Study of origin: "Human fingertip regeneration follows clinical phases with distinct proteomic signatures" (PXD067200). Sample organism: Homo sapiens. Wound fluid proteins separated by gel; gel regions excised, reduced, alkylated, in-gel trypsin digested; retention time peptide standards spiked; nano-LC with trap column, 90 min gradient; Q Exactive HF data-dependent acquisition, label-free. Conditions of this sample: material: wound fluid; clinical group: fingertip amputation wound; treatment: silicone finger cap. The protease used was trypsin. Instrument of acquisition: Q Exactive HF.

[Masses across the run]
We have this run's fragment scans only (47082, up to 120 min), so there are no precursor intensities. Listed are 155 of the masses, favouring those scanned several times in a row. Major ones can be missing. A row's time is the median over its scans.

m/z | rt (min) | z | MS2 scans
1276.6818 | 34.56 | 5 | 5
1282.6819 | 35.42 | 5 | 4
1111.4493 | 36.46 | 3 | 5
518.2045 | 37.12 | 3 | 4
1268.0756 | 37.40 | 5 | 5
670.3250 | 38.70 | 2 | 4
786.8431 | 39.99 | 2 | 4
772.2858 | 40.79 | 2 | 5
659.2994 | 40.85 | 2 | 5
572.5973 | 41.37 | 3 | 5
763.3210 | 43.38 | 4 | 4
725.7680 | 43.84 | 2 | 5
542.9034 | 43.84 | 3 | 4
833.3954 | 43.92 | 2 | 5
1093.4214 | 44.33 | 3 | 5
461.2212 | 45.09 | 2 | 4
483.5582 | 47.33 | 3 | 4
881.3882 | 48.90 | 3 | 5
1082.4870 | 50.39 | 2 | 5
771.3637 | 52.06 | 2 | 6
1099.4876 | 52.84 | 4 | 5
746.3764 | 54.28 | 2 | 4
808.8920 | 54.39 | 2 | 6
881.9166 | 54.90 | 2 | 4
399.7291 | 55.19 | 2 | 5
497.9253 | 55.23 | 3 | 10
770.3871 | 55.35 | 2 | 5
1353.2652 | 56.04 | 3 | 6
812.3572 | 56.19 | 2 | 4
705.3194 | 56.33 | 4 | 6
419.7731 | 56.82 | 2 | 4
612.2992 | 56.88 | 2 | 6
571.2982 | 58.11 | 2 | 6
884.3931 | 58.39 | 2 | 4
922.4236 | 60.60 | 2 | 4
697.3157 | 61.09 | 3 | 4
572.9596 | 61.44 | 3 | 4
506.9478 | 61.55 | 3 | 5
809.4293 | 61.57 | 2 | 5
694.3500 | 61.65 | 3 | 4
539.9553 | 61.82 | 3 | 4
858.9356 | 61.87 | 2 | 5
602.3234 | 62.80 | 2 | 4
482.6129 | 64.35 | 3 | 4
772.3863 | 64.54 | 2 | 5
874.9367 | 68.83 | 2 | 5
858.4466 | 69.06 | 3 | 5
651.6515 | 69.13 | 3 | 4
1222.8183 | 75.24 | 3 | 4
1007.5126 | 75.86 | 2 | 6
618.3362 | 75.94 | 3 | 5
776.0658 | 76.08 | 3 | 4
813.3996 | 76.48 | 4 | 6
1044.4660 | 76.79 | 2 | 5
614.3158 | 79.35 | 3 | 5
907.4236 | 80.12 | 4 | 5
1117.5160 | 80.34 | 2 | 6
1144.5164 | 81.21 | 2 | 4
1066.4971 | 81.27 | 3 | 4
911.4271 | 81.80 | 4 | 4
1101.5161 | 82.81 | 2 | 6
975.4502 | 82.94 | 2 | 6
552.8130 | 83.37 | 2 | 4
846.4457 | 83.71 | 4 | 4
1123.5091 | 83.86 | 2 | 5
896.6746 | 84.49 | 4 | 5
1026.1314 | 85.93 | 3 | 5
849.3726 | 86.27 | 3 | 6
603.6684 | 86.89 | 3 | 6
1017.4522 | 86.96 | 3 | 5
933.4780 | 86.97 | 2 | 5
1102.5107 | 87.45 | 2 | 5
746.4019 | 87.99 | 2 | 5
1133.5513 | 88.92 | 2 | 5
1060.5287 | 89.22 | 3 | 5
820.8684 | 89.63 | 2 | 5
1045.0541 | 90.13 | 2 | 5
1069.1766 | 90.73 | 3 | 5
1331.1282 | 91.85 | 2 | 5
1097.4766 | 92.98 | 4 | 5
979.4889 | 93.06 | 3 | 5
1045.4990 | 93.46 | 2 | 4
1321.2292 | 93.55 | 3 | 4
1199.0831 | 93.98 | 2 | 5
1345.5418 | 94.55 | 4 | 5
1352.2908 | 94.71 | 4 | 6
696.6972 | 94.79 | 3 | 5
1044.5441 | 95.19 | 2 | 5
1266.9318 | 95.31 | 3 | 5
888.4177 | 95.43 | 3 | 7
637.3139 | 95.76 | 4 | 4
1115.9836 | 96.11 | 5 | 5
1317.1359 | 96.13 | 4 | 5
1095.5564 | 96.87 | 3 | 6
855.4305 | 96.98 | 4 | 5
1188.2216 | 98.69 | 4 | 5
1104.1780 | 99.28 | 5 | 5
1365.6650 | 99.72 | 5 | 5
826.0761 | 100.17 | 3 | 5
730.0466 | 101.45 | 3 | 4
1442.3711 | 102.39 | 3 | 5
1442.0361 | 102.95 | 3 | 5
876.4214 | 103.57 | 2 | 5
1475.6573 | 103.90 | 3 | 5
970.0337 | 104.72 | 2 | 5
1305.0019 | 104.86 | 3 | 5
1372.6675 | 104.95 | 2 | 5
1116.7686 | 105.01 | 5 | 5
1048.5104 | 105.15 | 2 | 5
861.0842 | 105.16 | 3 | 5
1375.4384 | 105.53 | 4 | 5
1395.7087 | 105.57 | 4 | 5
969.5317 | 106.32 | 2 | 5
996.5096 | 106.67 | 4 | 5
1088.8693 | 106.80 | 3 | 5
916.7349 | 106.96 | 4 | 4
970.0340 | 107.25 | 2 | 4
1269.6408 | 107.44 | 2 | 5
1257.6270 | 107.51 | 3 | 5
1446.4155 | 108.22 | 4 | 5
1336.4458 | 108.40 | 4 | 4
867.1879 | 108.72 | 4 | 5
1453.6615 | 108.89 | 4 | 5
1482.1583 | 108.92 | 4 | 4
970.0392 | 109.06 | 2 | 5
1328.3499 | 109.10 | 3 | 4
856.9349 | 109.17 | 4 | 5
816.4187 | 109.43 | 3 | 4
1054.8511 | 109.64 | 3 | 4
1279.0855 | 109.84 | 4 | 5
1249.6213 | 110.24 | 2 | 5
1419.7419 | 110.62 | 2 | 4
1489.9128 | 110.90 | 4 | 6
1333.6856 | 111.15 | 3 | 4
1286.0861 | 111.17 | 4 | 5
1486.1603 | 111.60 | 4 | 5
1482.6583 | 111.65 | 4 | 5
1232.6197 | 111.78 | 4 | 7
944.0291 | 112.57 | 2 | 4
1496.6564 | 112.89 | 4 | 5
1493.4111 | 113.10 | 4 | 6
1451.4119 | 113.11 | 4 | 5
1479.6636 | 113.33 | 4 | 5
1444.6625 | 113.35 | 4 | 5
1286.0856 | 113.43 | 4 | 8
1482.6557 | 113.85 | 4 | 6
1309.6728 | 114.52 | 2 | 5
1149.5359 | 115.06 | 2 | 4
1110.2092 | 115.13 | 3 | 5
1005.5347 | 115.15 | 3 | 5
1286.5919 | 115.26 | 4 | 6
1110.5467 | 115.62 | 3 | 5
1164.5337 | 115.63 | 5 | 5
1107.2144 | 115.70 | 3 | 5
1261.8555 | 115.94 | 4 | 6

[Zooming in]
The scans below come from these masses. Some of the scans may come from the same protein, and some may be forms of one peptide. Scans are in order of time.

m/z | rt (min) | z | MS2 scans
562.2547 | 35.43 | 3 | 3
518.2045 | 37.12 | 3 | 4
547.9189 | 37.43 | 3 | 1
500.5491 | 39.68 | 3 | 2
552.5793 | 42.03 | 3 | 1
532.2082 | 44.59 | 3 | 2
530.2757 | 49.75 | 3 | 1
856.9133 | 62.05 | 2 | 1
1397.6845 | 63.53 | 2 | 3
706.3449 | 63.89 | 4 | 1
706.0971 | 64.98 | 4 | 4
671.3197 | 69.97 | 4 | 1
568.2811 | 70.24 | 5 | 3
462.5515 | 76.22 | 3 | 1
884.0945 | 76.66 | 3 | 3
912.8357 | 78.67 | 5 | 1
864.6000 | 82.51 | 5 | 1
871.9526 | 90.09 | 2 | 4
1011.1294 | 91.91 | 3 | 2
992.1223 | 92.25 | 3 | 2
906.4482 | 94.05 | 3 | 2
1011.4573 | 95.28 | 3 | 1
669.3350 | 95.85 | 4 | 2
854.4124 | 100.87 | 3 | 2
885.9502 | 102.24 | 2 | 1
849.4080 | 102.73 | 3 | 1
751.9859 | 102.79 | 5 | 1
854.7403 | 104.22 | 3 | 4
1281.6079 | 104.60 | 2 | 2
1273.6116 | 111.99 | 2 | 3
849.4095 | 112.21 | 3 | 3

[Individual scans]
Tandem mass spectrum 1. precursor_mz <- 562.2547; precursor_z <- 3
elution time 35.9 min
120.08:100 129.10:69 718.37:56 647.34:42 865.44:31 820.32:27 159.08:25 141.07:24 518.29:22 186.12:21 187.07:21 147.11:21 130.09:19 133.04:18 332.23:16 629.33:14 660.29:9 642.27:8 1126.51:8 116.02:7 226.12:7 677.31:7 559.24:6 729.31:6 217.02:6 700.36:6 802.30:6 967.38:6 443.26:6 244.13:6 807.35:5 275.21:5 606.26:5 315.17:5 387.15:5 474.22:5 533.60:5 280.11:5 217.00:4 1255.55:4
Ion assignments: 147.11 = y1, 275.21 = y2, 332.23 = y3, 518.29 = y4, 647.34 = y5, 718.37 = y6, 865.44 = y7, 1126.51 = y9, 1255.55 = y10, 807.35 = y13(2+), 187.07 = b2, 559.24 = b5, 660.29 = b6, 820.32 = b7, 967.38 = b8, 129.10 = y1-H2O, 130.09 = y1-NH3, 629.33 = y5-H2O, 315.17 = y5-H2O(2+), 700.36 = y6-H2O, 642.27 = b6-H2O, 802.30 = b7-H2O, 159.08 = a2, 186.12 = int(GK), 244.13 = int(DK), 387.15 = int(AEE(cam)), 474.22 = int(DKET), 120.08 = imm F, 133.04 = imm C(cam)
Match: ADDKETC(cam)FAEE(cam)GKK (70%); alternatively ADDKETC(cam)FAE(cam)EGKK (15%)
The site of the modification is ambiguous.

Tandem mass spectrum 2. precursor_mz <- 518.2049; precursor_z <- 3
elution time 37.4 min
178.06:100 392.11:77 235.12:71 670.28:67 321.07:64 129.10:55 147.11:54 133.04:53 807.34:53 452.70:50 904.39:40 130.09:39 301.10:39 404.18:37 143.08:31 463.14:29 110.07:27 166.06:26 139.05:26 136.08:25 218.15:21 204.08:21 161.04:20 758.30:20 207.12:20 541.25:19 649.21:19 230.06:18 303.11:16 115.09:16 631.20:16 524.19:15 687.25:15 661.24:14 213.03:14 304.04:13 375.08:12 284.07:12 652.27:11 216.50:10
Ion assignments: 147.11 = y1, 218.15 = y2, 541.25 = y4, 670.28 = y5, 807.34 = y6, 404.18 = y6(2+), 904.39 = y7, 452.70 = y7(2+), 321.07 = b2, 392.11 = b3, 463.14 = b4, 649.21 = b6, 129.10 = y1-H2O, 130.09 = y1-NH3, 652.27 = y5-H2O, 631.20 = b6-H2O, 133.04 = a1, 115.09 = int(AA-CO), 143.08 = int(AA), 207.12 = int(PH-CO), 235.12 = int(PH), 303.11 = int(C(cam)AA), 524.19 = int(PHEC(cam)), 687.25 = int(PHEC(cam)Y), 758.30 = int(PHEC(cam)YA), 110.07 = imm H, 136.08 = imm Y
Match: C(cam)C(cam)AAADPHEC(cam)YAK (99%)

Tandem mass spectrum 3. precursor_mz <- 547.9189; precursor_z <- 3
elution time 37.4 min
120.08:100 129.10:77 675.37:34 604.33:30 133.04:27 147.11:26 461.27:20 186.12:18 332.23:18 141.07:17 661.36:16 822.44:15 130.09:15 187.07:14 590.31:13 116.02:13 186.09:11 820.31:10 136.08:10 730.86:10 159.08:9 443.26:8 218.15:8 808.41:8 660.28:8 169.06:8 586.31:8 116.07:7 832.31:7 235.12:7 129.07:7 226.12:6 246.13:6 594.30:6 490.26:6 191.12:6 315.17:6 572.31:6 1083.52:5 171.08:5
Ion assignments: 147.11 = y1, 332.23 = y3, 461.27 = y4, 604.33 = y5, 675.37 = y6, 822.44 = y7, 1083.52 = y9, 187.07 = b2, 660.28 = b6, 820.31 = b7, 129.10 = y1-H2O, 130.09 = y1-NH3, 443.26 = y4-H2O, 586.31 = y5-H2O, 169.06 = b2-H2O, 159.08 = a2, 186.12 = int(GK), 315.17 = int(EGK), 120.08 = imm F, 133.04 = imm C(cam)
Match: ADDKETC(cam)FAE(me)EGKK (80%)

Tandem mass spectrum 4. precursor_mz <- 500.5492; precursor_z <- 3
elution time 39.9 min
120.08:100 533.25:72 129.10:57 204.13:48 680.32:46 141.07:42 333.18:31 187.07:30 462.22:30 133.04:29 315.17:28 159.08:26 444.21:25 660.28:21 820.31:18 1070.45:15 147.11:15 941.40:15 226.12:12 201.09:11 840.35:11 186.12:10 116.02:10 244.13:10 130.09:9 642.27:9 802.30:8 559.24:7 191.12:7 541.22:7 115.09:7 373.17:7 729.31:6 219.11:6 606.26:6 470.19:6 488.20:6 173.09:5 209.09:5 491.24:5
Ion assignments: 147.11 = y1, 204.13 = y2, 333.18 = y3, 462.22 = y4, 533.25 = y5, 680.32 = y6, 840.35 = y7, 941.40 = y8, 1070.45 = y9, 187.07 = b2, 559.24 = b5, 660.28 = b6, 820.31 = b7, 129.10 = y1-H2O, 130.09 = y1-NH3, 186.12 = y2-H2O, 315.17 = y3-H2O, 444.21 = y4-H2O, 541.22 = b5-H2O, 642.27 = b6-H2O, 802.30 = b7-H2O, 159.08 = a2, 173.09 = int(AE-CO), 191.12 = int(FA-CO), 201.09 = int(AE), 219.11 = int(FA), 244.13 = int(DK), 373.17 = int(DKE), 488.20 = int(DDKE), 120.08 = imm F, 133.04 = imm C(cam)
Match: ADDKETC(cam)FAEEGK (99%)

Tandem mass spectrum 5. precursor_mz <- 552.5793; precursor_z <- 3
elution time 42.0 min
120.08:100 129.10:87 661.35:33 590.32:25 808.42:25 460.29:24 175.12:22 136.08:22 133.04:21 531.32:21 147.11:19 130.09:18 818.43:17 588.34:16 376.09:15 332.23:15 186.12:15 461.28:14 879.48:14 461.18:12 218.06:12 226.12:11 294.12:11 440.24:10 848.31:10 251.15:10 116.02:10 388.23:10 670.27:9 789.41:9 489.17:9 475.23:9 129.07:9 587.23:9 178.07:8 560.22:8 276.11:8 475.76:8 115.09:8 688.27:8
Ion assignments: 147.11 = y1, 332.23 = y3, 461.28 = y4, 590.32 = y5, 661.35 = y6, 808.42 = y7, 587.23 = b5, 294.12 = b5(2+), 688.27 = b6, 848.31 = b7, 129.10 = y1-H2O, 130.09 = y1-NH3, 670.27 = b6-H2O, 186.12 = int(GK), 120.08 = imm F, 133.04 = imm C(cam)
Match: (fo)-ADDKETC(cam)FAEEGKK (80%)

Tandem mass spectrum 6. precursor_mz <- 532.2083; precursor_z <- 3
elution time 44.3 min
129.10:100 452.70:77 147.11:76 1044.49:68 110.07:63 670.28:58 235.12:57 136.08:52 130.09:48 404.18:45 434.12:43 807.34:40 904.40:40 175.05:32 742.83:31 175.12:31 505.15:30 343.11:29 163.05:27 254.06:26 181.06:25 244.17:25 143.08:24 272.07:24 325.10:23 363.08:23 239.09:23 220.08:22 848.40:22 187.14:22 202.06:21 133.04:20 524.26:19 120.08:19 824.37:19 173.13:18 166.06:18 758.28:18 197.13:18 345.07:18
Against scan 2, the neutral mass is about 42.01 Da heavier. Shared peaks include that scan's y1, y5, y6, y6(2+), y7 and y7(2+). Moved by the same mass: that scan's b2 to 363.08, b3 to 434.12, b4 to 505.15.
Ion assignments: 147.11 = y1, 670.28 = y5, 807.34 = y6, 404.18 = y6(2+), 904.40 = y7, 452.70 = y7(2+), 363.08 = b2, 434.12 = b3, 505.15 = b4, 129.10 = y1-H2O, 130.09 = y1-NH3, 345.07 = b2-H2O, 175.05 = a1, 143.08 = int(AA), 235.12 = int(PH), 110.07 = imm H, 133.04 = imm C(cam), 136.08 = imm Y
Match: (ac)-C(cam)C(cam)AAADPHEC(cam)YAK (90%)

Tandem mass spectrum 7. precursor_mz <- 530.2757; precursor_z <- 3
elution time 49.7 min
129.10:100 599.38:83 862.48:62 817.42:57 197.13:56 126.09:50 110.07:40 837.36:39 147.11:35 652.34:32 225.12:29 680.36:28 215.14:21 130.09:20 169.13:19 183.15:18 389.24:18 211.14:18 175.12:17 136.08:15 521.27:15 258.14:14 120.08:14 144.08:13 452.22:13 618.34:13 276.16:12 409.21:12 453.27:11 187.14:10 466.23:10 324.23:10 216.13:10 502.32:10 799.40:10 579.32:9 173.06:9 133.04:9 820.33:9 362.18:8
Ion assignments: 147.11 = y1, 276.16 = y2, 389.24 = y3, 502.32 = y4, 599.38 = y5, 820.33 = b6, 129.10 = y1-H2O, 130.09 = y1-NH3, 258.14 = y2-H2O, 521.27 = y8-NH3(2+), 324.23 = int(PLL), 126.09 = imm K(ac)-NH3, 133.04 = imm C(cam)
Match: LKEC(cam)C(cam)EK(ac)PLLEK (85%); alternatively (ac)-LKEC(cam)C(cam)EKPLLEK (5%)
The site of the modification is ambiguous.

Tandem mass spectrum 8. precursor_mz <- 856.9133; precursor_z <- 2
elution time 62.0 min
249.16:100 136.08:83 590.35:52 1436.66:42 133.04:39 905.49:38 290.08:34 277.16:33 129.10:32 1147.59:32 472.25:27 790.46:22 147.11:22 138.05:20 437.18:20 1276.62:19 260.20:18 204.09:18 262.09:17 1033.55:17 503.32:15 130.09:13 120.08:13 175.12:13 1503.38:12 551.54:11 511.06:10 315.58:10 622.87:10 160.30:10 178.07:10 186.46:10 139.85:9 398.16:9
Ion assignments: 147.11 = y1, 260.20 = y2, 503.32 = y4, 590.35 = y5, 790.46 = y7, 905.49 = y8, 1033.55 = y9, 1147.59 = y10, 1276.62 = y11, 1436.66 = y12, 277.16 = b2, 437.18 = b3, 129.10 = y1-H2O, 130.09 = y1-NH3, 249.16 = a2, 262.09 = int(C(cam)E-CO), 290.08 = int(C(cam)E), 133.04 = imm C(cam), 136.08 = imm Y
Match: YIC(cam)ENQDSISSK(fo)LK (45%); alternatively YIC(cam)ENQDSISS(fo)KLK (40%); alternatively YIC(cam)ENQDSIS(fo)SKLK (5%)
The site of the modification is ambiguous.

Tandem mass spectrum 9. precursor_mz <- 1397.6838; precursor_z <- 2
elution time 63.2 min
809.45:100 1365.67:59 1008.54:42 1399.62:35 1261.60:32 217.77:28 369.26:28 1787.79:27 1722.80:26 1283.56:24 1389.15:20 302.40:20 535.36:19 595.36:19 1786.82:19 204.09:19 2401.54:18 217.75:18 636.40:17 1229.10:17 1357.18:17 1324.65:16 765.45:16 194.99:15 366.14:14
Ion assignments: 535.36 = y4, 636.40 = y5, 765.45 = y6, 1008.54 = y8, 369.26 = b3, 595.36 = b5, 809.45 = b7, 1786.82 = b15, 1324.65 = b22(2+), 1722.80 = y14-NH3, 1389.15 = parent-NH3(2+)
Match: LVRPEVDVM(ox)C(cam)TAFHDNEETFLKK (90%)

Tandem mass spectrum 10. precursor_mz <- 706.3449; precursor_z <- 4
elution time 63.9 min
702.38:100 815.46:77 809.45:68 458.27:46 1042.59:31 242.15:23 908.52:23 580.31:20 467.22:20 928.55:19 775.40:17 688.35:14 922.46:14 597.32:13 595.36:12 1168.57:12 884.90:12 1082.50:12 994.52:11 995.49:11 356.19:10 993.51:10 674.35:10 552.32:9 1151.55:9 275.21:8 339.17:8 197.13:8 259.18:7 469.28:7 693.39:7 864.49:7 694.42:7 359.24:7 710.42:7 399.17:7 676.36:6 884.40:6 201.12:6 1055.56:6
Ion assignments: 275.21 = y2, 1151.55 = y9, 884.40 = y14(2+), 595.36 = b5, 694.42 = b6, 809.45 = b7, 908.52 = b8, 1055.56 = b9, 884.90 = b15-H2O(2+)
Match: LVRPEVDVM(ox)C(cam)TAFHDNEET(fo)FLKK (30%); alternatively LVRPEVDVM(ox)C(cam)T(fo)AFHDNEETFLKK (5%)
The site of the modification is ambiguous.

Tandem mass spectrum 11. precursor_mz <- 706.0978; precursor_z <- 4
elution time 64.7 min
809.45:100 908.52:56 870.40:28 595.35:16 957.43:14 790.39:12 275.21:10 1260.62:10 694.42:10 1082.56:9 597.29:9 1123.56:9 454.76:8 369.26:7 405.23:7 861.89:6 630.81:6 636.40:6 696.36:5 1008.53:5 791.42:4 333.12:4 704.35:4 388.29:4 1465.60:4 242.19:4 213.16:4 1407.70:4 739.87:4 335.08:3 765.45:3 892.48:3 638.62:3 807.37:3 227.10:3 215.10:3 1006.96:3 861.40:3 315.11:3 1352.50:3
Ion assignments: none made
Match: none found

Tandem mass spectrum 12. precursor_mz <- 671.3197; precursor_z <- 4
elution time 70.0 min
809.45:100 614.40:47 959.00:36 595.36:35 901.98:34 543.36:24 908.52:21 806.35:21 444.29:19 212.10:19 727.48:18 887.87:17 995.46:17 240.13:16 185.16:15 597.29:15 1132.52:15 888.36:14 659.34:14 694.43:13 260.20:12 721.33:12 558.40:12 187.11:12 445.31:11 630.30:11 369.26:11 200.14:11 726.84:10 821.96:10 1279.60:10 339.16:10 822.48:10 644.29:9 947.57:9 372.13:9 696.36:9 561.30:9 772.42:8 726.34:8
Compared with scan 9, the neutral mass is about 112.10 Da lighter. Shared peaks include that scan's b3, b5 and b7.
Ion assignments: 260.20 = y2, 995.46 = y8, 1132.52 = y9, 1279.60 = y10, 726.34 = y12(2+), 806.35 = y13(2+), 887.87 = y14(2+), 369.26 = b3, 595.36 = b5, 694.43 = b6, 809.45 = b7, 908.52 = b8, 185.16 = a2, 726.84 = y12(2+) 13C
Match: LVRPEVDVM(diox)C(cam)TAFHDNEETFLK (90%)

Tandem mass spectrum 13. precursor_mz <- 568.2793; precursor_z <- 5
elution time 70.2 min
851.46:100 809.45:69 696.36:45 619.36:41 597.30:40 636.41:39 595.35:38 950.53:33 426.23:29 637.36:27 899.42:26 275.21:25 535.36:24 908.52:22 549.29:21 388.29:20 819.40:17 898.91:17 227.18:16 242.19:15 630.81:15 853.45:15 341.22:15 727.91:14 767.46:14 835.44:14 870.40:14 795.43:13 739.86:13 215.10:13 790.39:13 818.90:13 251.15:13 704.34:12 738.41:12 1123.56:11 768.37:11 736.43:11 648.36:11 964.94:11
Ion assignments: none made
Match: unidentified

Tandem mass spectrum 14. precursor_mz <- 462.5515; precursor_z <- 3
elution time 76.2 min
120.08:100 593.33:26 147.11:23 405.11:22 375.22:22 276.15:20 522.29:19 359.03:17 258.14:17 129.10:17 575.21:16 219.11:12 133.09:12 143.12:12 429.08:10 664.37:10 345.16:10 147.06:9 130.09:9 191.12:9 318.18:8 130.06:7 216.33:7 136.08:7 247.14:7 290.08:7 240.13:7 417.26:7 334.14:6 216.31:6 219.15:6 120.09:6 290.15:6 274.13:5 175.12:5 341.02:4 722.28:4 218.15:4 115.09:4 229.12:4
Ion assignments: 147.11 = y1, 276.15 = y2, 375.22 = y3, 522.29 = y4, 593.33 = y5, 664.37 = y6, 345.16 = b3, 575.21 = b5, 722.28 = b6, 129.10 = y1-H2O, 130.09 = y1-NH3, 258.14 = y2-H2O, 191.12 = int(FA-CO), 219.11 = int(FA), 219.15 = int(FV-CO), 229.12 = int(VE), 247.14 = int(FV), 318.18 = int(AFV), 334.14 = int(DFA), 120.08 = imm F
Match: (carb)-AVMDDFAAFVEK (90%)

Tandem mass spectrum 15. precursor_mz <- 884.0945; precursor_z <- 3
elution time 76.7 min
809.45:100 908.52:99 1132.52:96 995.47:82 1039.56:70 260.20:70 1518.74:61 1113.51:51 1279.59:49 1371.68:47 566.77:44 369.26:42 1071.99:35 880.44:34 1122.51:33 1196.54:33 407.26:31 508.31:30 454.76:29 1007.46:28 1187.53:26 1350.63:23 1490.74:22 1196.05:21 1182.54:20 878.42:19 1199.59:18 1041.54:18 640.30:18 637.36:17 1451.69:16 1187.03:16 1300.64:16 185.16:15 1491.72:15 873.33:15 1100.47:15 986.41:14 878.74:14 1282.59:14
Compared with scan 12, this peptide measures about 31.99 Da lighter. The peaks in common include scan 12's b3, b7, b8, y2, y8, y9 and y10.
Ion assignments: 260.20 = y2, 407.26 = y3, 508.31 = y4, 637.36 = y5, 880.44 = y7, 995.47 = y8, 1132.52 = y9, 566.77 = y9(2+), 1279.59 = y10, 640.30 = y10(2+), 1350.63 = y11, 1451.69 = y12, 369.26 = b3, 809.45 = b7, 908.52 = b8, 454.76 = b8(2+), 1039.56 = b9, 1199.59 = b10, 1300.64 = b11, 1371.68 = b12, 1518.74 = b13, 1007.46 = b17(2+), 1071.99 = b18(2+), 1122.51 = b19(2+), 1113.51 = b19-H2O(2+), 1187.03 = b20-H2O(2+), 1187.53 = b20-NH3(2+), 185.16 = a2, 1490.74 = a13, 878.42 = parent-NH3(3+)
Match: LVRPEVDVMC(cam)TAFHDNEETFLK (99%)

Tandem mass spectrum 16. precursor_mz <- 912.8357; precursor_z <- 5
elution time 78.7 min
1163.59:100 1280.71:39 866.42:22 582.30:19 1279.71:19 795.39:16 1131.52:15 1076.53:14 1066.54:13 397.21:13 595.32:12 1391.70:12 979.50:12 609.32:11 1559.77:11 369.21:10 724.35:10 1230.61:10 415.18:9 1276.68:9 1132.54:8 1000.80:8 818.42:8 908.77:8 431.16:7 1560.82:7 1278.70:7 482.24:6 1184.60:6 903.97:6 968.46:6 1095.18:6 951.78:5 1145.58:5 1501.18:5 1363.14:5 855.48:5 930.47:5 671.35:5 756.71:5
Ion assignments: none made
Match: no reliable match

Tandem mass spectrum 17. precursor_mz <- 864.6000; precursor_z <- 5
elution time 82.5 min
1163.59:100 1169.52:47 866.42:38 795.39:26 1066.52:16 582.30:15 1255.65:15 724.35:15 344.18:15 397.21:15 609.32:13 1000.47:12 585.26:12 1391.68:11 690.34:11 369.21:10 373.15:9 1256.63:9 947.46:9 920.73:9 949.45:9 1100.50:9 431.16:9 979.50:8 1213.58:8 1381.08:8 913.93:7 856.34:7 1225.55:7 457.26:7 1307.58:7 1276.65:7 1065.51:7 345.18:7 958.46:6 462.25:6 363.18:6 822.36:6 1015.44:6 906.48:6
Ion assignments: 363.18 = y3, 462.25 = y4, 609.32 = y5, 724.35 = y6, 795.39 = y7, 866.42 = y8, 979.50 = y9, 1163.59 = y11, 582.30 = y11(2+), 1391.68 = y13, 913.93 = b14(2+), 949.45 = b15(2+), 920.73 = b22(3+), 345.18 = y3-H2O, 369.21 = int(PSLA), 397.21 = int(PADL), 431.16 = int(M(ox)PAD)
Match: EC(cam)C(cam)EK(me3)PLLEKSHC(cam)IAEVENDEM(ox)PADLPSLAADFVESK (20%); alternatively EC(cam)C(cam)EKPLLEK(me3)SHC(cam)IAEVENDEM(ox)PADLPSLAADFVESK (15%)
The site of the modification is ambiguous.

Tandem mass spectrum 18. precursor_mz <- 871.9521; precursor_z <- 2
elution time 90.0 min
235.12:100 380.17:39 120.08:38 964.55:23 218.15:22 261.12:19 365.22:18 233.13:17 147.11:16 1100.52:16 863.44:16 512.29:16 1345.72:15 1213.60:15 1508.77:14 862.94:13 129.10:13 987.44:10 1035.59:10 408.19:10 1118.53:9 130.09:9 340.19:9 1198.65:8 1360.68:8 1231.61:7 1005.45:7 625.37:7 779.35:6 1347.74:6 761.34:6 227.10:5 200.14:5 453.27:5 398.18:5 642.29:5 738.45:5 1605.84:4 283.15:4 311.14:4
Ion assignments: 147.11 = y1, 218.15 = y2, 365.22 = y3, 512.29 = y4, 625.37 = y5, 738.45 = y6, 964.55 = y8, 1035.59 = y9, 1198.65 = y10, 1345.72 = y11, 1508.77 = y12, 1605.84 = y13, 235.12 = b2, 398.18 = b3, 779.35 = b6, 1005.45 = b8, 1118.53 = b9, 1231.61 = b10, 129.10 = y1-H2O, 130.09 = y1-NH3, 200.14 = y2-H2O, 380.17 = b3-H2O, 761.34 = b6-H2O, 987.44 = b8-H2O, 1100.52 = b9-H2O, 1213.60 = b10-H2O, 1360.68 = b11-H2O, 862.94 = parent-H2O(2+), 227.10 = int(PE), 233.13 = int(PY-CO), 261.12 = int(PY), 283.15 = int(YF-CO), 311.14 = int(YF), 340.19 = int(PEL), 453.27 = int(PELL), 642.29 = int(PYFYA), 120.08 = imm F, 863.44 = parent-H2O(2+) 13C
Match: HPYFYAPELLFFAK (99%)

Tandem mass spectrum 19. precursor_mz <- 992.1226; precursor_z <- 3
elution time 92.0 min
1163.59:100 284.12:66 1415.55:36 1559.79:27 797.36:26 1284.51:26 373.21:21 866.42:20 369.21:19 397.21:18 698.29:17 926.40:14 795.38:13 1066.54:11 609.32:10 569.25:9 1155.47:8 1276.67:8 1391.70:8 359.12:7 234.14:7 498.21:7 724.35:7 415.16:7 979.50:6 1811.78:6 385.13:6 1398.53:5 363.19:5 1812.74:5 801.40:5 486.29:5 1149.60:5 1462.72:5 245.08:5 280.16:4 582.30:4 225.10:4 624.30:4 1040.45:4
Ion assignments: 234.14 = y2, 363.19 = y3, 609.32 = y5, 724.35 = y6, 795.38 = y7, 866.42 = y8, 979.50 = y9, 1066.54 = y10, 1163.59 = y11, 582.30 = y11(2+), 1276.67 = y12, 1391.70 = y13, 1462.72 = y14, 1559.79 = y15, 225.10 = b2, 385.13 = b3, 498.21 = b4, 569.25 = b5, 698.29 = b6, 797.36 = b7, 926.40 = b8, 1040.45 = b9, 1155.47 = b10, 1284.51 = b11, 1415.55 = b12, 1811.78 = b16, 1398.53 = b12-NH3, 245.08 = int(DE), 284.12 = int(PAD), 359.12 = int(END), 369.21 = int(PSLA), 397.21 = int(PADL), 415.16 = int(MPAD)
Match: SHC(cam)IAEVENDEMPADLPSLAADFVESK (99%)

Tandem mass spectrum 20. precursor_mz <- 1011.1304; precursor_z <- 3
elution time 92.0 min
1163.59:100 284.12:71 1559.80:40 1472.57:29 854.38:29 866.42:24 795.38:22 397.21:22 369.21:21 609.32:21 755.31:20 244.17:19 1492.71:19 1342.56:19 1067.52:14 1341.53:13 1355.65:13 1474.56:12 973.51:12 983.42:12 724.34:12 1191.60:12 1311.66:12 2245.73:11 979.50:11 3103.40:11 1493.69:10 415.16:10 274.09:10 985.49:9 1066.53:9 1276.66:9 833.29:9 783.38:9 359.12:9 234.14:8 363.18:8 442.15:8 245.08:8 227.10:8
Ion assignments: 234.14 = y2, 363.18 = y3, 609.32 = y5, 724.34 = y6, 795.38 = y7, 866.42 = y8, 979.50 = y9, 1066.53 = y10, 1163.59 = y11, 1276.66 = y12, 1559.80 = y15, 442.15 = b3, 755.31 = b6, 854.38 = b7, 983.42 = b8, 1341.53 = b11, 1472.57 = b12, 245.08 = int(DE), 284.12 = int(PAD), 359.12 = int(END), 369.21 = int(PSLA), 397.21 = int(PADL), 415.16 = int(MPAD)
Match: SH(cam)C(cam)IAEVENDEMPADLPSLAADFVESK (40%); alternatively (cam)-SHC(cam)IAEVENDEMPADLPSLAADFVESK (35%)
The site of the modification is ambiguous.

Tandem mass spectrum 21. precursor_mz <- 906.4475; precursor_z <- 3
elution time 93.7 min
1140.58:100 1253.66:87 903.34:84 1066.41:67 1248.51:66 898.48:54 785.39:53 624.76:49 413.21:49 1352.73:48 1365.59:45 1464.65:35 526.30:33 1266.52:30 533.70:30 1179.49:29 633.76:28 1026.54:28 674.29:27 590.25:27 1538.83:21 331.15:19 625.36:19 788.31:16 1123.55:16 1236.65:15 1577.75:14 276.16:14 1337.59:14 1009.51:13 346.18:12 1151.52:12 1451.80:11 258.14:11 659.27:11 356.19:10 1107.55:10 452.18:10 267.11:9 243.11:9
Ion assignments: 276.16 = y2, 413.21 = y3, 526.30 = y4, 625.36 = y5, 785.39 = y6, 898.48 = y7, 1026.54 = y8, 1140.58 = y9, 1253.66 = y10, 1352.73 = y11, 1451.80 = y12, 1538.83 = y13, 331.15 = b2, 659.27 = b5, 788.31 = b6, 903.34 = b7, 452.18 = b7(2+), 1066.41 = b8, 533.70 = b8(2+), 1179.49 = b9, 590.25 = b9(2+), 1266.52 = b10, 633.76 = b10(2+), 1365.59 = b11, 1464.65 = b12, 1577.75 = b13, 258.14 = y2-H2O, 1009.51 = y8-NH3, 1123.55 = y9-NH3, 1248.51 = b10-H2O, 624.76 = b10-H2O(2+), 674.29 = b11-H2O(2+), 1337.59 = a11, 243.11 = int(NQ), 267.11 = int(HE), 356.19 = int(LNQ)
Match: (carb)-RMPC(cam)AEDYLSVVLNQLC(cam)VLHEK (70%)

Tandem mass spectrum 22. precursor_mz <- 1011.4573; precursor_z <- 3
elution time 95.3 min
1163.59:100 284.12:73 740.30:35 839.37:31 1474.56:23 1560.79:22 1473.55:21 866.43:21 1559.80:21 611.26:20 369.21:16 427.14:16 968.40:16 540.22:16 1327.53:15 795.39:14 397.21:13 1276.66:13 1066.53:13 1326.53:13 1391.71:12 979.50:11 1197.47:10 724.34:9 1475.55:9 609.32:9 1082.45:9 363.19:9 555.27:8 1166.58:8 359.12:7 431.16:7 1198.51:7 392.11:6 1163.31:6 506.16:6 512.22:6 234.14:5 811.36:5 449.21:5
Relative to scan 19, the neutral mass is about 58.00 Da heavier. The peaks in common include scan 19's y7, y8, y9, y10, y11, y12, y13 and y15. Shifted by that mass: scan 19's b12 to 1473.55.
Ion assignments: 234.14 = y2, 363.19 = y3, 609.32 = y5, 724.34 = y6, 795.39 = y7, 866.43 = y8, 979.50 = y9, 1066.53 = y10, 1163.59 = y11, 1276.66 = y12, 1391.71 = y13, 1559.80 = y15, 427.14 = b3, 540.22 = b4, 611.26 = b5, 740.30 = b6, 839.37 = b7, 968.40 = b8, 1082.45 = b9, 1197.47 = b10, 1326.53 = b11, 1473.55 = b12, 512.22 = a4, 284.12 = int(PAD), 359.12 = int(END), 369.21 = int(PSLA), 392.11 = int(DEM(ox)), 397.21 = int(PADL), 431.16 = int(M(ox)PAD), 506.16 = int(NDEM(ox)), 555.27 = int(PSLAAD), 1327.53 = b11 13C, 1474.56 = b12 13C, 1560.79 = y15 13C
Match: (ac)-SHC(cam)IAEVENDEM(ox)PADLPSLAADFVESK (90%)

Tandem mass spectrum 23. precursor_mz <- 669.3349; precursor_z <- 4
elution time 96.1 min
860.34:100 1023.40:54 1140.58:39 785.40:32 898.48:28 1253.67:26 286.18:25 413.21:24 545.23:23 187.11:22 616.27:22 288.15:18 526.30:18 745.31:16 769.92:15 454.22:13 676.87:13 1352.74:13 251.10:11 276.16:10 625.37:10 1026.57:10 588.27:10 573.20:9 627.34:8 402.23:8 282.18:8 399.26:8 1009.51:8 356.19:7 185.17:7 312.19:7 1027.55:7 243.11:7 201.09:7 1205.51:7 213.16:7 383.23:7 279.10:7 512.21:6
Ion assignments: 276.16 = y2, 413.21 = y3, 526.30 = y4, 625.37 = y5, 785.40 = y6, 898.48 = y7, 1140.58 = y9, 1253.67 = y10, 627.34 = y10(2+), 1352.74 = y11, 676.87 = y11(2+), 769.92 = y13(2+), 288.15 = b2, 545.23 = b4, 616.27 = b5, 745.31 = b6, 860.34 = b7, 1023.40 = b8, 512.21 = b8(2+), 1009.51 = y8-NH3, 1205.51 = b10-H2O, 588.27 = a5, 185.17 = int(VL-CO), 187.11 = int(SV), 201.09 = int(AE), 213.16 = int(VL), 243.11 = int(NQ), 251.10 = int(DY-CO), 279.10 = int(DY), 286.18 = int(SVV), 356.19 = int(LNQ), 399.26 = int(LSVV), 573.20 = int(PC(cam)AED)
Match: RMPC(cam)AEDYLSVVLNQLC(cam)VLHEK (99%)

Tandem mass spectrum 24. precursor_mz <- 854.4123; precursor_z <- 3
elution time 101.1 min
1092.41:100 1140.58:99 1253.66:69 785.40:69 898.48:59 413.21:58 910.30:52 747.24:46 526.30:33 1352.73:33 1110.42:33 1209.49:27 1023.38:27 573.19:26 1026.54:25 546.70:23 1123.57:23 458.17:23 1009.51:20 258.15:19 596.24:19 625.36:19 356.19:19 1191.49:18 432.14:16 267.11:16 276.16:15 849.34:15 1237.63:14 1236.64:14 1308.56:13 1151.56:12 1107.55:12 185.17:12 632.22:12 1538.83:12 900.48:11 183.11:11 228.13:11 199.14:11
Against scan 23, the neutral mass is about 113.10 Da lighter. Recurring here: scan 23's y3, y4, y5, y6, y7, y9, y10 and y11. Moved by the same mass: that scan's b4 to 432.14 (b3 here), b6 to 632.22 (b5 here), b7 to 747.24 (b6 here), b8 to 910.30 (b7 here).
Ion assignments: 276.16 = y2, 413.21 = y3, 526.30 = y4, 625.36 = y5, 785.40 = y6, 898.48 = y7, 1026.54 = y8, 1140.58 = y9, 1253.66 = y10, 1352.73 = y11, 1538.83 = y13, 432.14 = b3, 632.22 = b5, 747.24 = b6, 910.30 = b7, 1023.38 = b8, 1110.42 = b9, 1209.49 = b10, 1308.56 = b11, 258.15 = y2-H2O, 1009.51 = y8-NH3, 1236.64 = y10-NH3, 1092.41 = b9-H2O, 1191.49 = b10-H2O, 199.14 = int(VV), 228.13 = int(LN), 267.11 = int(HE), 356.19 = int(LNQ), 458.17 = int(PC(cam)AE), 573.19 = int(PC(cam)AED)
Match: (carb)-MPC(cam)AEDYLSVVLNQLC(cam)VLHEK (90%)

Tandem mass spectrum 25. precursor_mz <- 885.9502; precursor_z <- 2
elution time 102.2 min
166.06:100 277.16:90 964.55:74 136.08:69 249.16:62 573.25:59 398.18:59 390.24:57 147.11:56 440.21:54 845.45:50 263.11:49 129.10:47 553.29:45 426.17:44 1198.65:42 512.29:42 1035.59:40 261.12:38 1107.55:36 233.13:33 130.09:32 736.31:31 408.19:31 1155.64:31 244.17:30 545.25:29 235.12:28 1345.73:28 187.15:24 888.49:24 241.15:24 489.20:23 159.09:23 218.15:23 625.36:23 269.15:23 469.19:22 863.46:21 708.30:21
Against scan 18, this peptide measures about 28.00 Da heavier. Shared peaks include scan 18's y1, y2, y4, y5, y8, y9, y10 and y11. Moved by the same mass: scan 18's b2 to 263.11, b3 to 426.17.
Ion assignments: 147.11 = y1, 218.15 = y2, 512.29 = y4, 625.36 = y5, 964.55 = y8, 1035.59 = y9, 1198.65 = y10, 1345.73 = y11, 166.06 = b1, 263.11 = b2, 426.17 = b3, 573.25 = b4, 736.31 = b5, 129.10 = y1-H2O, 130.09 = y1-NH3, 235.12 = a2, 398.18 = a3, 545.25 = a4, 233.13 = int(PY-CO), 261.12 = int(PY), 408.19 = int(PYF), 136.08 = imm Y
Match: (fo)-HPYFYAPELLFFAK (85%)

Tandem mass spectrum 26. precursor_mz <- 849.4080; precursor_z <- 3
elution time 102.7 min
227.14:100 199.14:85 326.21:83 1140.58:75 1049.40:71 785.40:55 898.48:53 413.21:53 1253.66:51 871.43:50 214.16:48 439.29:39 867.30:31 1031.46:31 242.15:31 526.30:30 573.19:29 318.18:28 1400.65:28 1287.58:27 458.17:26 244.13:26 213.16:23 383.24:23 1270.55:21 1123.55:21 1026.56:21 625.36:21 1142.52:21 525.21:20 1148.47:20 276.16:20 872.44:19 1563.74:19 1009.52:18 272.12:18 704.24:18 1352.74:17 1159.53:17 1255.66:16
Against scan 24, this peptide measures about 15.01 Da lighter. Shared peaks include that scan's y3, y4, y5, y6, y7, y9, y10 and y11.
Ion assignments: 276.16 = y2, 413.21 = y3, 526.30 = y4, 625.36 = y5, 785.40 = y6, 898.48 = y7, 1140.58 = y9, 1253.66 = y10, 1352.74 = y11, 704.24 = b6, 867.30 = b7, 1009.52 = y8-NH3, 1123.55 = y9-NH3, 458.17 = int(PC(cam)AE), 573.19 = int(PC(cam)AED)
Match: MPC(cam)AEDYLS(fo)VVLNQLC(cam)VLHEK (75%)

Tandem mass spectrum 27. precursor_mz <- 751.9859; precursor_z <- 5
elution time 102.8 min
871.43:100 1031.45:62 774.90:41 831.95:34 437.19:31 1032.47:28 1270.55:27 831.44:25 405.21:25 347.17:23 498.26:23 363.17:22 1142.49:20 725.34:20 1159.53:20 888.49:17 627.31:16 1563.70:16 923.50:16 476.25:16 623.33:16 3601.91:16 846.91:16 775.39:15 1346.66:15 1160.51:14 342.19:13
Ion assignments: 498.26 = y4, 627.31 = y5, 871.43 = y7, 1031.45 = y8, 1159.53 = y9, 1563.70 = y12, 775.39 = b13(2+), 831.95 = b14(2+), 888.49 = b15(2+), 1142.49 = y9-NH3, 1270.55 = y10-NH3, 347.17 = int(FAQ), 363.17 = int(AQY), 405.21 = int(QYL), 476.25 = int(AQYL)
Match: FK(cm)DLGEENFKALVLIAFAQYLQQC(cam)PFEDHVK (20%); alternatively FKDLGEENFK(cm)ALVLIAFAQYLQQC(cam)PFEDHVK (15%)
The site of the modification is ambiguous.

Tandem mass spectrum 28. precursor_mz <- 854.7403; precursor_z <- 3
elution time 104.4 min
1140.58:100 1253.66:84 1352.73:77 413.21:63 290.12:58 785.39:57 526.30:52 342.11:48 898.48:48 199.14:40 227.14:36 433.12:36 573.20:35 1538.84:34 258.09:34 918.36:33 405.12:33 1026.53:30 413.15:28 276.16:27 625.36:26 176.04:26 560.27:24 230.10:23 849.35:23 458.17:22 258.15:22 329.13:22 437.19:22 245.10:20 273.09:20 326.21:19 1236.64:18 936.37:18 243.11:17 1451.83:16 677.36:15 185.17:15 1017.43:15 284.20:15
Against scan 24, the neutral mass is about 0.98 Da heavier. Recurring here: scan 24's y5, y6, y7, y8, y9, y10, y11 and y13. Shifted by that mass: that scan's b3 to 433.12.
Ion assignments: 276.16 = y2, 413.21 = y3, 526.30 = y4, 625.36 = y5, 785.39 = y6, 898.48 = y7, 1026.53 = y8, 1140.58 = y9, 1253.66 = y10, 1352.73 = y11, 1451.83 = y12, 1538.84 = y13, 176.04 = b1, 273.09 = b2, 433.12 = b3, 258.15 = y2-H2O, 1236.64 = y10-NH3, 245.10 = a2, 405.12 = a3, 199.14 = int(VV), 230.10 = int(PC(cam)-CO), 243.11 = int(NQ), 258.09 = int(PC(cam)), 329.13 = int(PC(cam)A), 458.17 = int(PC(cam)AE), 573.20 = int(PC(cam)AED)
Match: (fo)-M(ox)PC(cam)AEDYLSVVLNQLC(cam)VLHEK (85%)

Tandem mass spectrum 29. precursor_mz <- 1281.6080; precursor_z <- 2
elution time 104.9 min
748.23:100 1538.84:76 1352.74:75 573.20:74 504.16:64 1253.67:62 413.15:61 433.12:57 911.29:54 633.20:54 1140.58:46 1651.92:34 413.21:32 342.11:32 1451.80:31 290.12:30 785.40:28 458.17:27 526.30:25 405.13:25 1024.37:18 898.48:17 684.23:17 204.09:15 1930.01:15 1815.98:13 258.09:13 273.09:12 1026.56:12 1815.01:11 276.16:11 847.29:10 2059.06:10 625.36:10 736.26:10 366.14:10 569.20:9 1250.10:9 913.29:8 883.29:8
The same neutral mass as scan 28, in a different charge state and at about the same time. Shared peaks include that scan's y5, y6, y7, y9, y10, y11, y12 and y13.
Ion assignments: 276.16 = y2, 413.21 = y3, 526.30 = y4, 625.36 = y5, 785.40 = y6, 898.48 = y7, 1140.58 = y9, 1253.67 = y10, 1352.74 = y11, 1451.80 = y12, 1538.84 = y13, 1651.92 = y14, 1930.01 = y16, 2059.06 = y17, 273.09 = b2, 433.12 = b3, 504.16 = b4, 633.20 = b5, 748.23 = b6, 911.29 = b7, 1024.37 = b8, 569.20 = b5-CH4SO, 684.23 = b6-CH4SO, 847.29 = b7-CH4SO, 405.13 = a3, 883.29 = a7, 258.09 = int(PC(cam)), 458.17 = int(PC(cam)AE), 573.20 = int(PC(cam)AED), 736.26 = int(PC(cam)AEDY)
Match: (fo)-M(ox)PC(cam)AEDYLSVVLNQLC(cam)VLHEK (85%); alternatively (fo)-MP(ox)C(cam)AEDYLSVVLNQLC(cam)VLHEK (5%)
The site of the modification is ambiguous.

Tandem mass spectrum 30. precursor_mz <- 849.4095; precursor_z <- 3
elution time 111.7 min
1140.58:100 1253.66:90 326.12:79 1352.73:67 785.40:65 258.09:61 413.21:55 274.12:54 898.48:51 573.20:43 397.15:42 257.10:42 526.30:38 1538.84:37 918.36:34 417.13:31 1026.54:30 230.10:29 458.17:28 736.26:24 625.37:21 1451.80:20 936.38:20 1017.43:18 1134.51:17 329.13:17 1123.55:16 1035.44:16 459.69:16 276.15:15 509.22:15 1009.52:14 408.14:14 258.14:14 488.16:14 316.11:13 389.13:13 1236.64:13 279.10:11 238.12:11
Compared with scan 28, this peptide measures about 15.99 Da lighter. Recurring here: scan 28's y6, y7, y8, y9, y10, y11, y12 and y13. Moved by the same mass: that scan's b2 to 257.10, b3 to 417.13.
Ion assignments: 276.15 = y2, 413.21 = y3, 526.30 = y4, 625.37 = y5, 785.40 = y6, 898.48 = y7, 1026.54 = y8, 1140.58 = y9, 1253.66 = y10, 1352.73 = y11, 1451.80 = y12, 1538.84 = y13, 257.10 = b2, 417.13 = b3, 488.16 = b4, 258.14 = y2-H2O, 1009.52 = y8-NH3, 1123.55 = y9-NH3, 1236.64 = y10-NH3, 389.13 = a3, 230.10 = int(PC(cam)-CO), 258.09 = int(PC(cam)), 274.12 = int(LC(cam)), 279.10 = int(DY), 316.11 = int(AED), 329.13 = int(PC(cam)A), 408.14 = int(EDY), 458.17 = int(PC(cam)AE), 573.20 = int(PC(cam)AED), 736.26 = int(PC(cam)AEDY)
Match: (fo)-MPC(cam)AEDYLSVVLNQLC(cam)VLHEK (85%)

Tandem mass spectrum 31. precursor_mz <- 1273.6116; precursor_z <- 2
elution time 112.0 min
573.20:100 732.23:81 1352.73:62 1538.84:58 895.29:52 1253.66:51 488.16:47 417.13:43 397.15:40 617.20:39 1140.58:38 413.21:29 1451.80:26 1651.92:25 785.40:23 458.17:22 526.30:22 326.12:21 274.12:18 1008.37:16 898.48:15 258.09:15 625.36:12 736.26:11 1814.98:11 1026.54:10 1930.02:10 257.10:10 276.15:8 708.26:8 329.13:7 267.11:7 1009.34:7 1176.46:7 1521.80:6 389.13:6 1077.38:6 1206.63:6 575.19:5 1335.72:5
Same neutral mass as scan 30, in a different charge state and at about the same time. Shared peaks include that scan's y6, y7, y8, y9, y10, y11, y12 and y13.
Ion assignments: 276.15 = y2, 413.21 = y3, 526.30 = y4, 625.36 = y5, 785.40 = y6, 898.48 = y7, 1026.54 = y8, 1140.58 = y9, 1253.66 = y10, 1352.73 = y11, 1451.80 = y12, 1538.84 = y13, 1651.92 = y14, 1814.98 = y15, 1930.02 = y16, 257.10 = b2, 417.13 = b3, 488.16 = b4, 617.20 = b5, 732.23 = b6, 895.29 = b7, 1008.37 = b8, 1521.80 = y13-NH3, 1176.46 = b10-H2O, 389.13 = a3, 258.09 = int(PC(cam)), 267.11 = int(HE), 274.12 = int(LC(cam)), 329.13 = int(PC(cam)A), 458.17 = int(PC(cam)AE), 573.20 = int(PC(cam)AED), 736.26 = int(PC(cam)AEDY)
Match: (fo)-MPC(cam)AEDYLSVVLNQLC(cam)VLHEK (90%)

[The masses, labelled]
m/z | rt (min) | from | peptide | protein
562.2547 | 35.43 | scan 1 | ADDKETC(cam)FAEE(cam)GKK (site uncertain) | ALB
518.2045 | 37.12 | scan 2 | C(cam)C(cam)AAADPHEC(cam)YAK | ALB
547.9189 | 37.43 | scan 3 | ADDKETC(cam)FAE(me)EGKK (uncertain) | ALB, if the peptide is right
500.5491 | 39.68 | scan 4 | ADDKETC(cam)FAEEGK | ALB
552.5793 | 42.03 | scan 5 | (fo)-ADDKETC(cam)FAEEGKK (uncertain) | ALB, if the peptide is right
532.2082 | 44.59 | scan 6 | (ac)-C(cam)C(cam)AAADPHEC(cam)YAK | ALB
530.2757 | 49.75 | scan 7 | LKEC(cam)C(cam)EK(ac)PLLEK (site uncertain) | ALB
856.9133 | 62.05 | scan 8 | YIC(cam)ENQDSISSK(fo)LK (site uncertain) | ALB
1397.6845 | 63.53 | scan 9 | LVRPEVDVM(ox)C(cam)TAFHDNEETFLKK | ALB
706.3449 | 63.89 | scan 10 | LVRPEVDVM(ox)C(cam)TAFHDNEET(fo)FLKK (only a guess) | ALB, if the peptide is right
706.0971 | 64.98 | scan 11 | unassigned | -
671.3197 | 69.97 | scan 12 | LVRPEVDVM(diox)C(cam)TAFHDNEETFLK | ALB
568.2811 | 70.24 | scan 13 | unassigned | -
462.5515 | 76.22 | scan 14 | (carb)-AVMDDFAAFVEK | ALB
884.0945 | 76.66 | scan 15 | LVRPEVDVMC(cam)TAFHDNEETFLK | ALB
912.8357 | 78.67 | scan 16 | unassigned | -
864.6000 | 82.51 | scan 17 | EC(cam)C(cam)EK(me3)PLLEKSHC(cam)IAEVENDEM(ox)PADLPSLAADFVESK (only a guess) | ALB, if the peptide is right
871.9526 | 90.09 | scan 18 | HPYFYAPELLFFAK | ALB
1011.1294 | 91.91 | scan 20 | SH(cam)C(cam)IAEVENDEMPADLPSLAADFVESK (only a guess) | ALB, if the peptide is right
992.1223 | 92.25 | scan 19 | SHC(cam)IAEVENDEMPADLPSLAADFVESK | ALB
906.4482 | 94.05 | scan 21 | (carb)-RMPC(cam)AEDYLSVVLNQLC(cam)VLHEK (uncertain) | ALB, if the peptide is right
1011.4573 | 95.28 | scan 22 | (ac)-SHC(cam)IAEVENDEM(ox)PADLPSLAADFVESK | ALB
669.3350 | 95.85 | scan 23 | RMPC(cam)AEDYLSVVLNQLC(cam)VLHEK | ALB
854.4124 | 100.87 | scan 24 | (carb)-MPC(cam)AEDYLSVVLNQLC(cam)VLHEK | ALB
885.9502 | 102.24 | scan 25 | (fo)-HPYFYAPELLFFAK | ALB
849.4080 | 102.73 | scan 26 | MPC(cam)AEDYLS(fo)VVLNQLC(cam)VLHEK (uncertain) | ALB, if the peptide is right
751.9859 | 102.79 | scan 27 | FK(cm)DLGEENFKALVLIAFAQYLQQC(cam)PFEDHVK (only a guess) | ALB, if the peptide is right
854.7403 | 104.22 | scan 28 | (fo)-M(ox)PC(cam)AEDYLSVVLNQLC(cam)VLHEK | ALB
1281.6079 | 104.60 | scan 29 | (fo)-M(ox)PC(cam)AEDYLSVVLNQLC(cam)VLHEK (site uncertain) | ALB
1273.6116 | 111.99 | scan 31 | (fo)-MPC(cam)AEDYLSVVLNQLC(cam)VLHEK | ALB
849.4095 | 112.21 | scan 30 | (fo)-MPC(cam)AEDYLSVVLNQLC(cam)VLHEK | ALB

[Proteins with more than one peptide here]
- Scans 1, 2, 4, 6, 7, 8, 9, 12, 14, 15, 18, 19, 22, 23, 24, 25, 28, 29, 30 and 31: 12 peptides of Albumin (ALB, P02768). These scans cover residues 139-161, 170-183, 287-337, 384-396, 469-490, 570-581 and 585-598 of its 609 residues. Scans 3, 5, 10, 17, 20, 21, 26 and 27 may belong here too.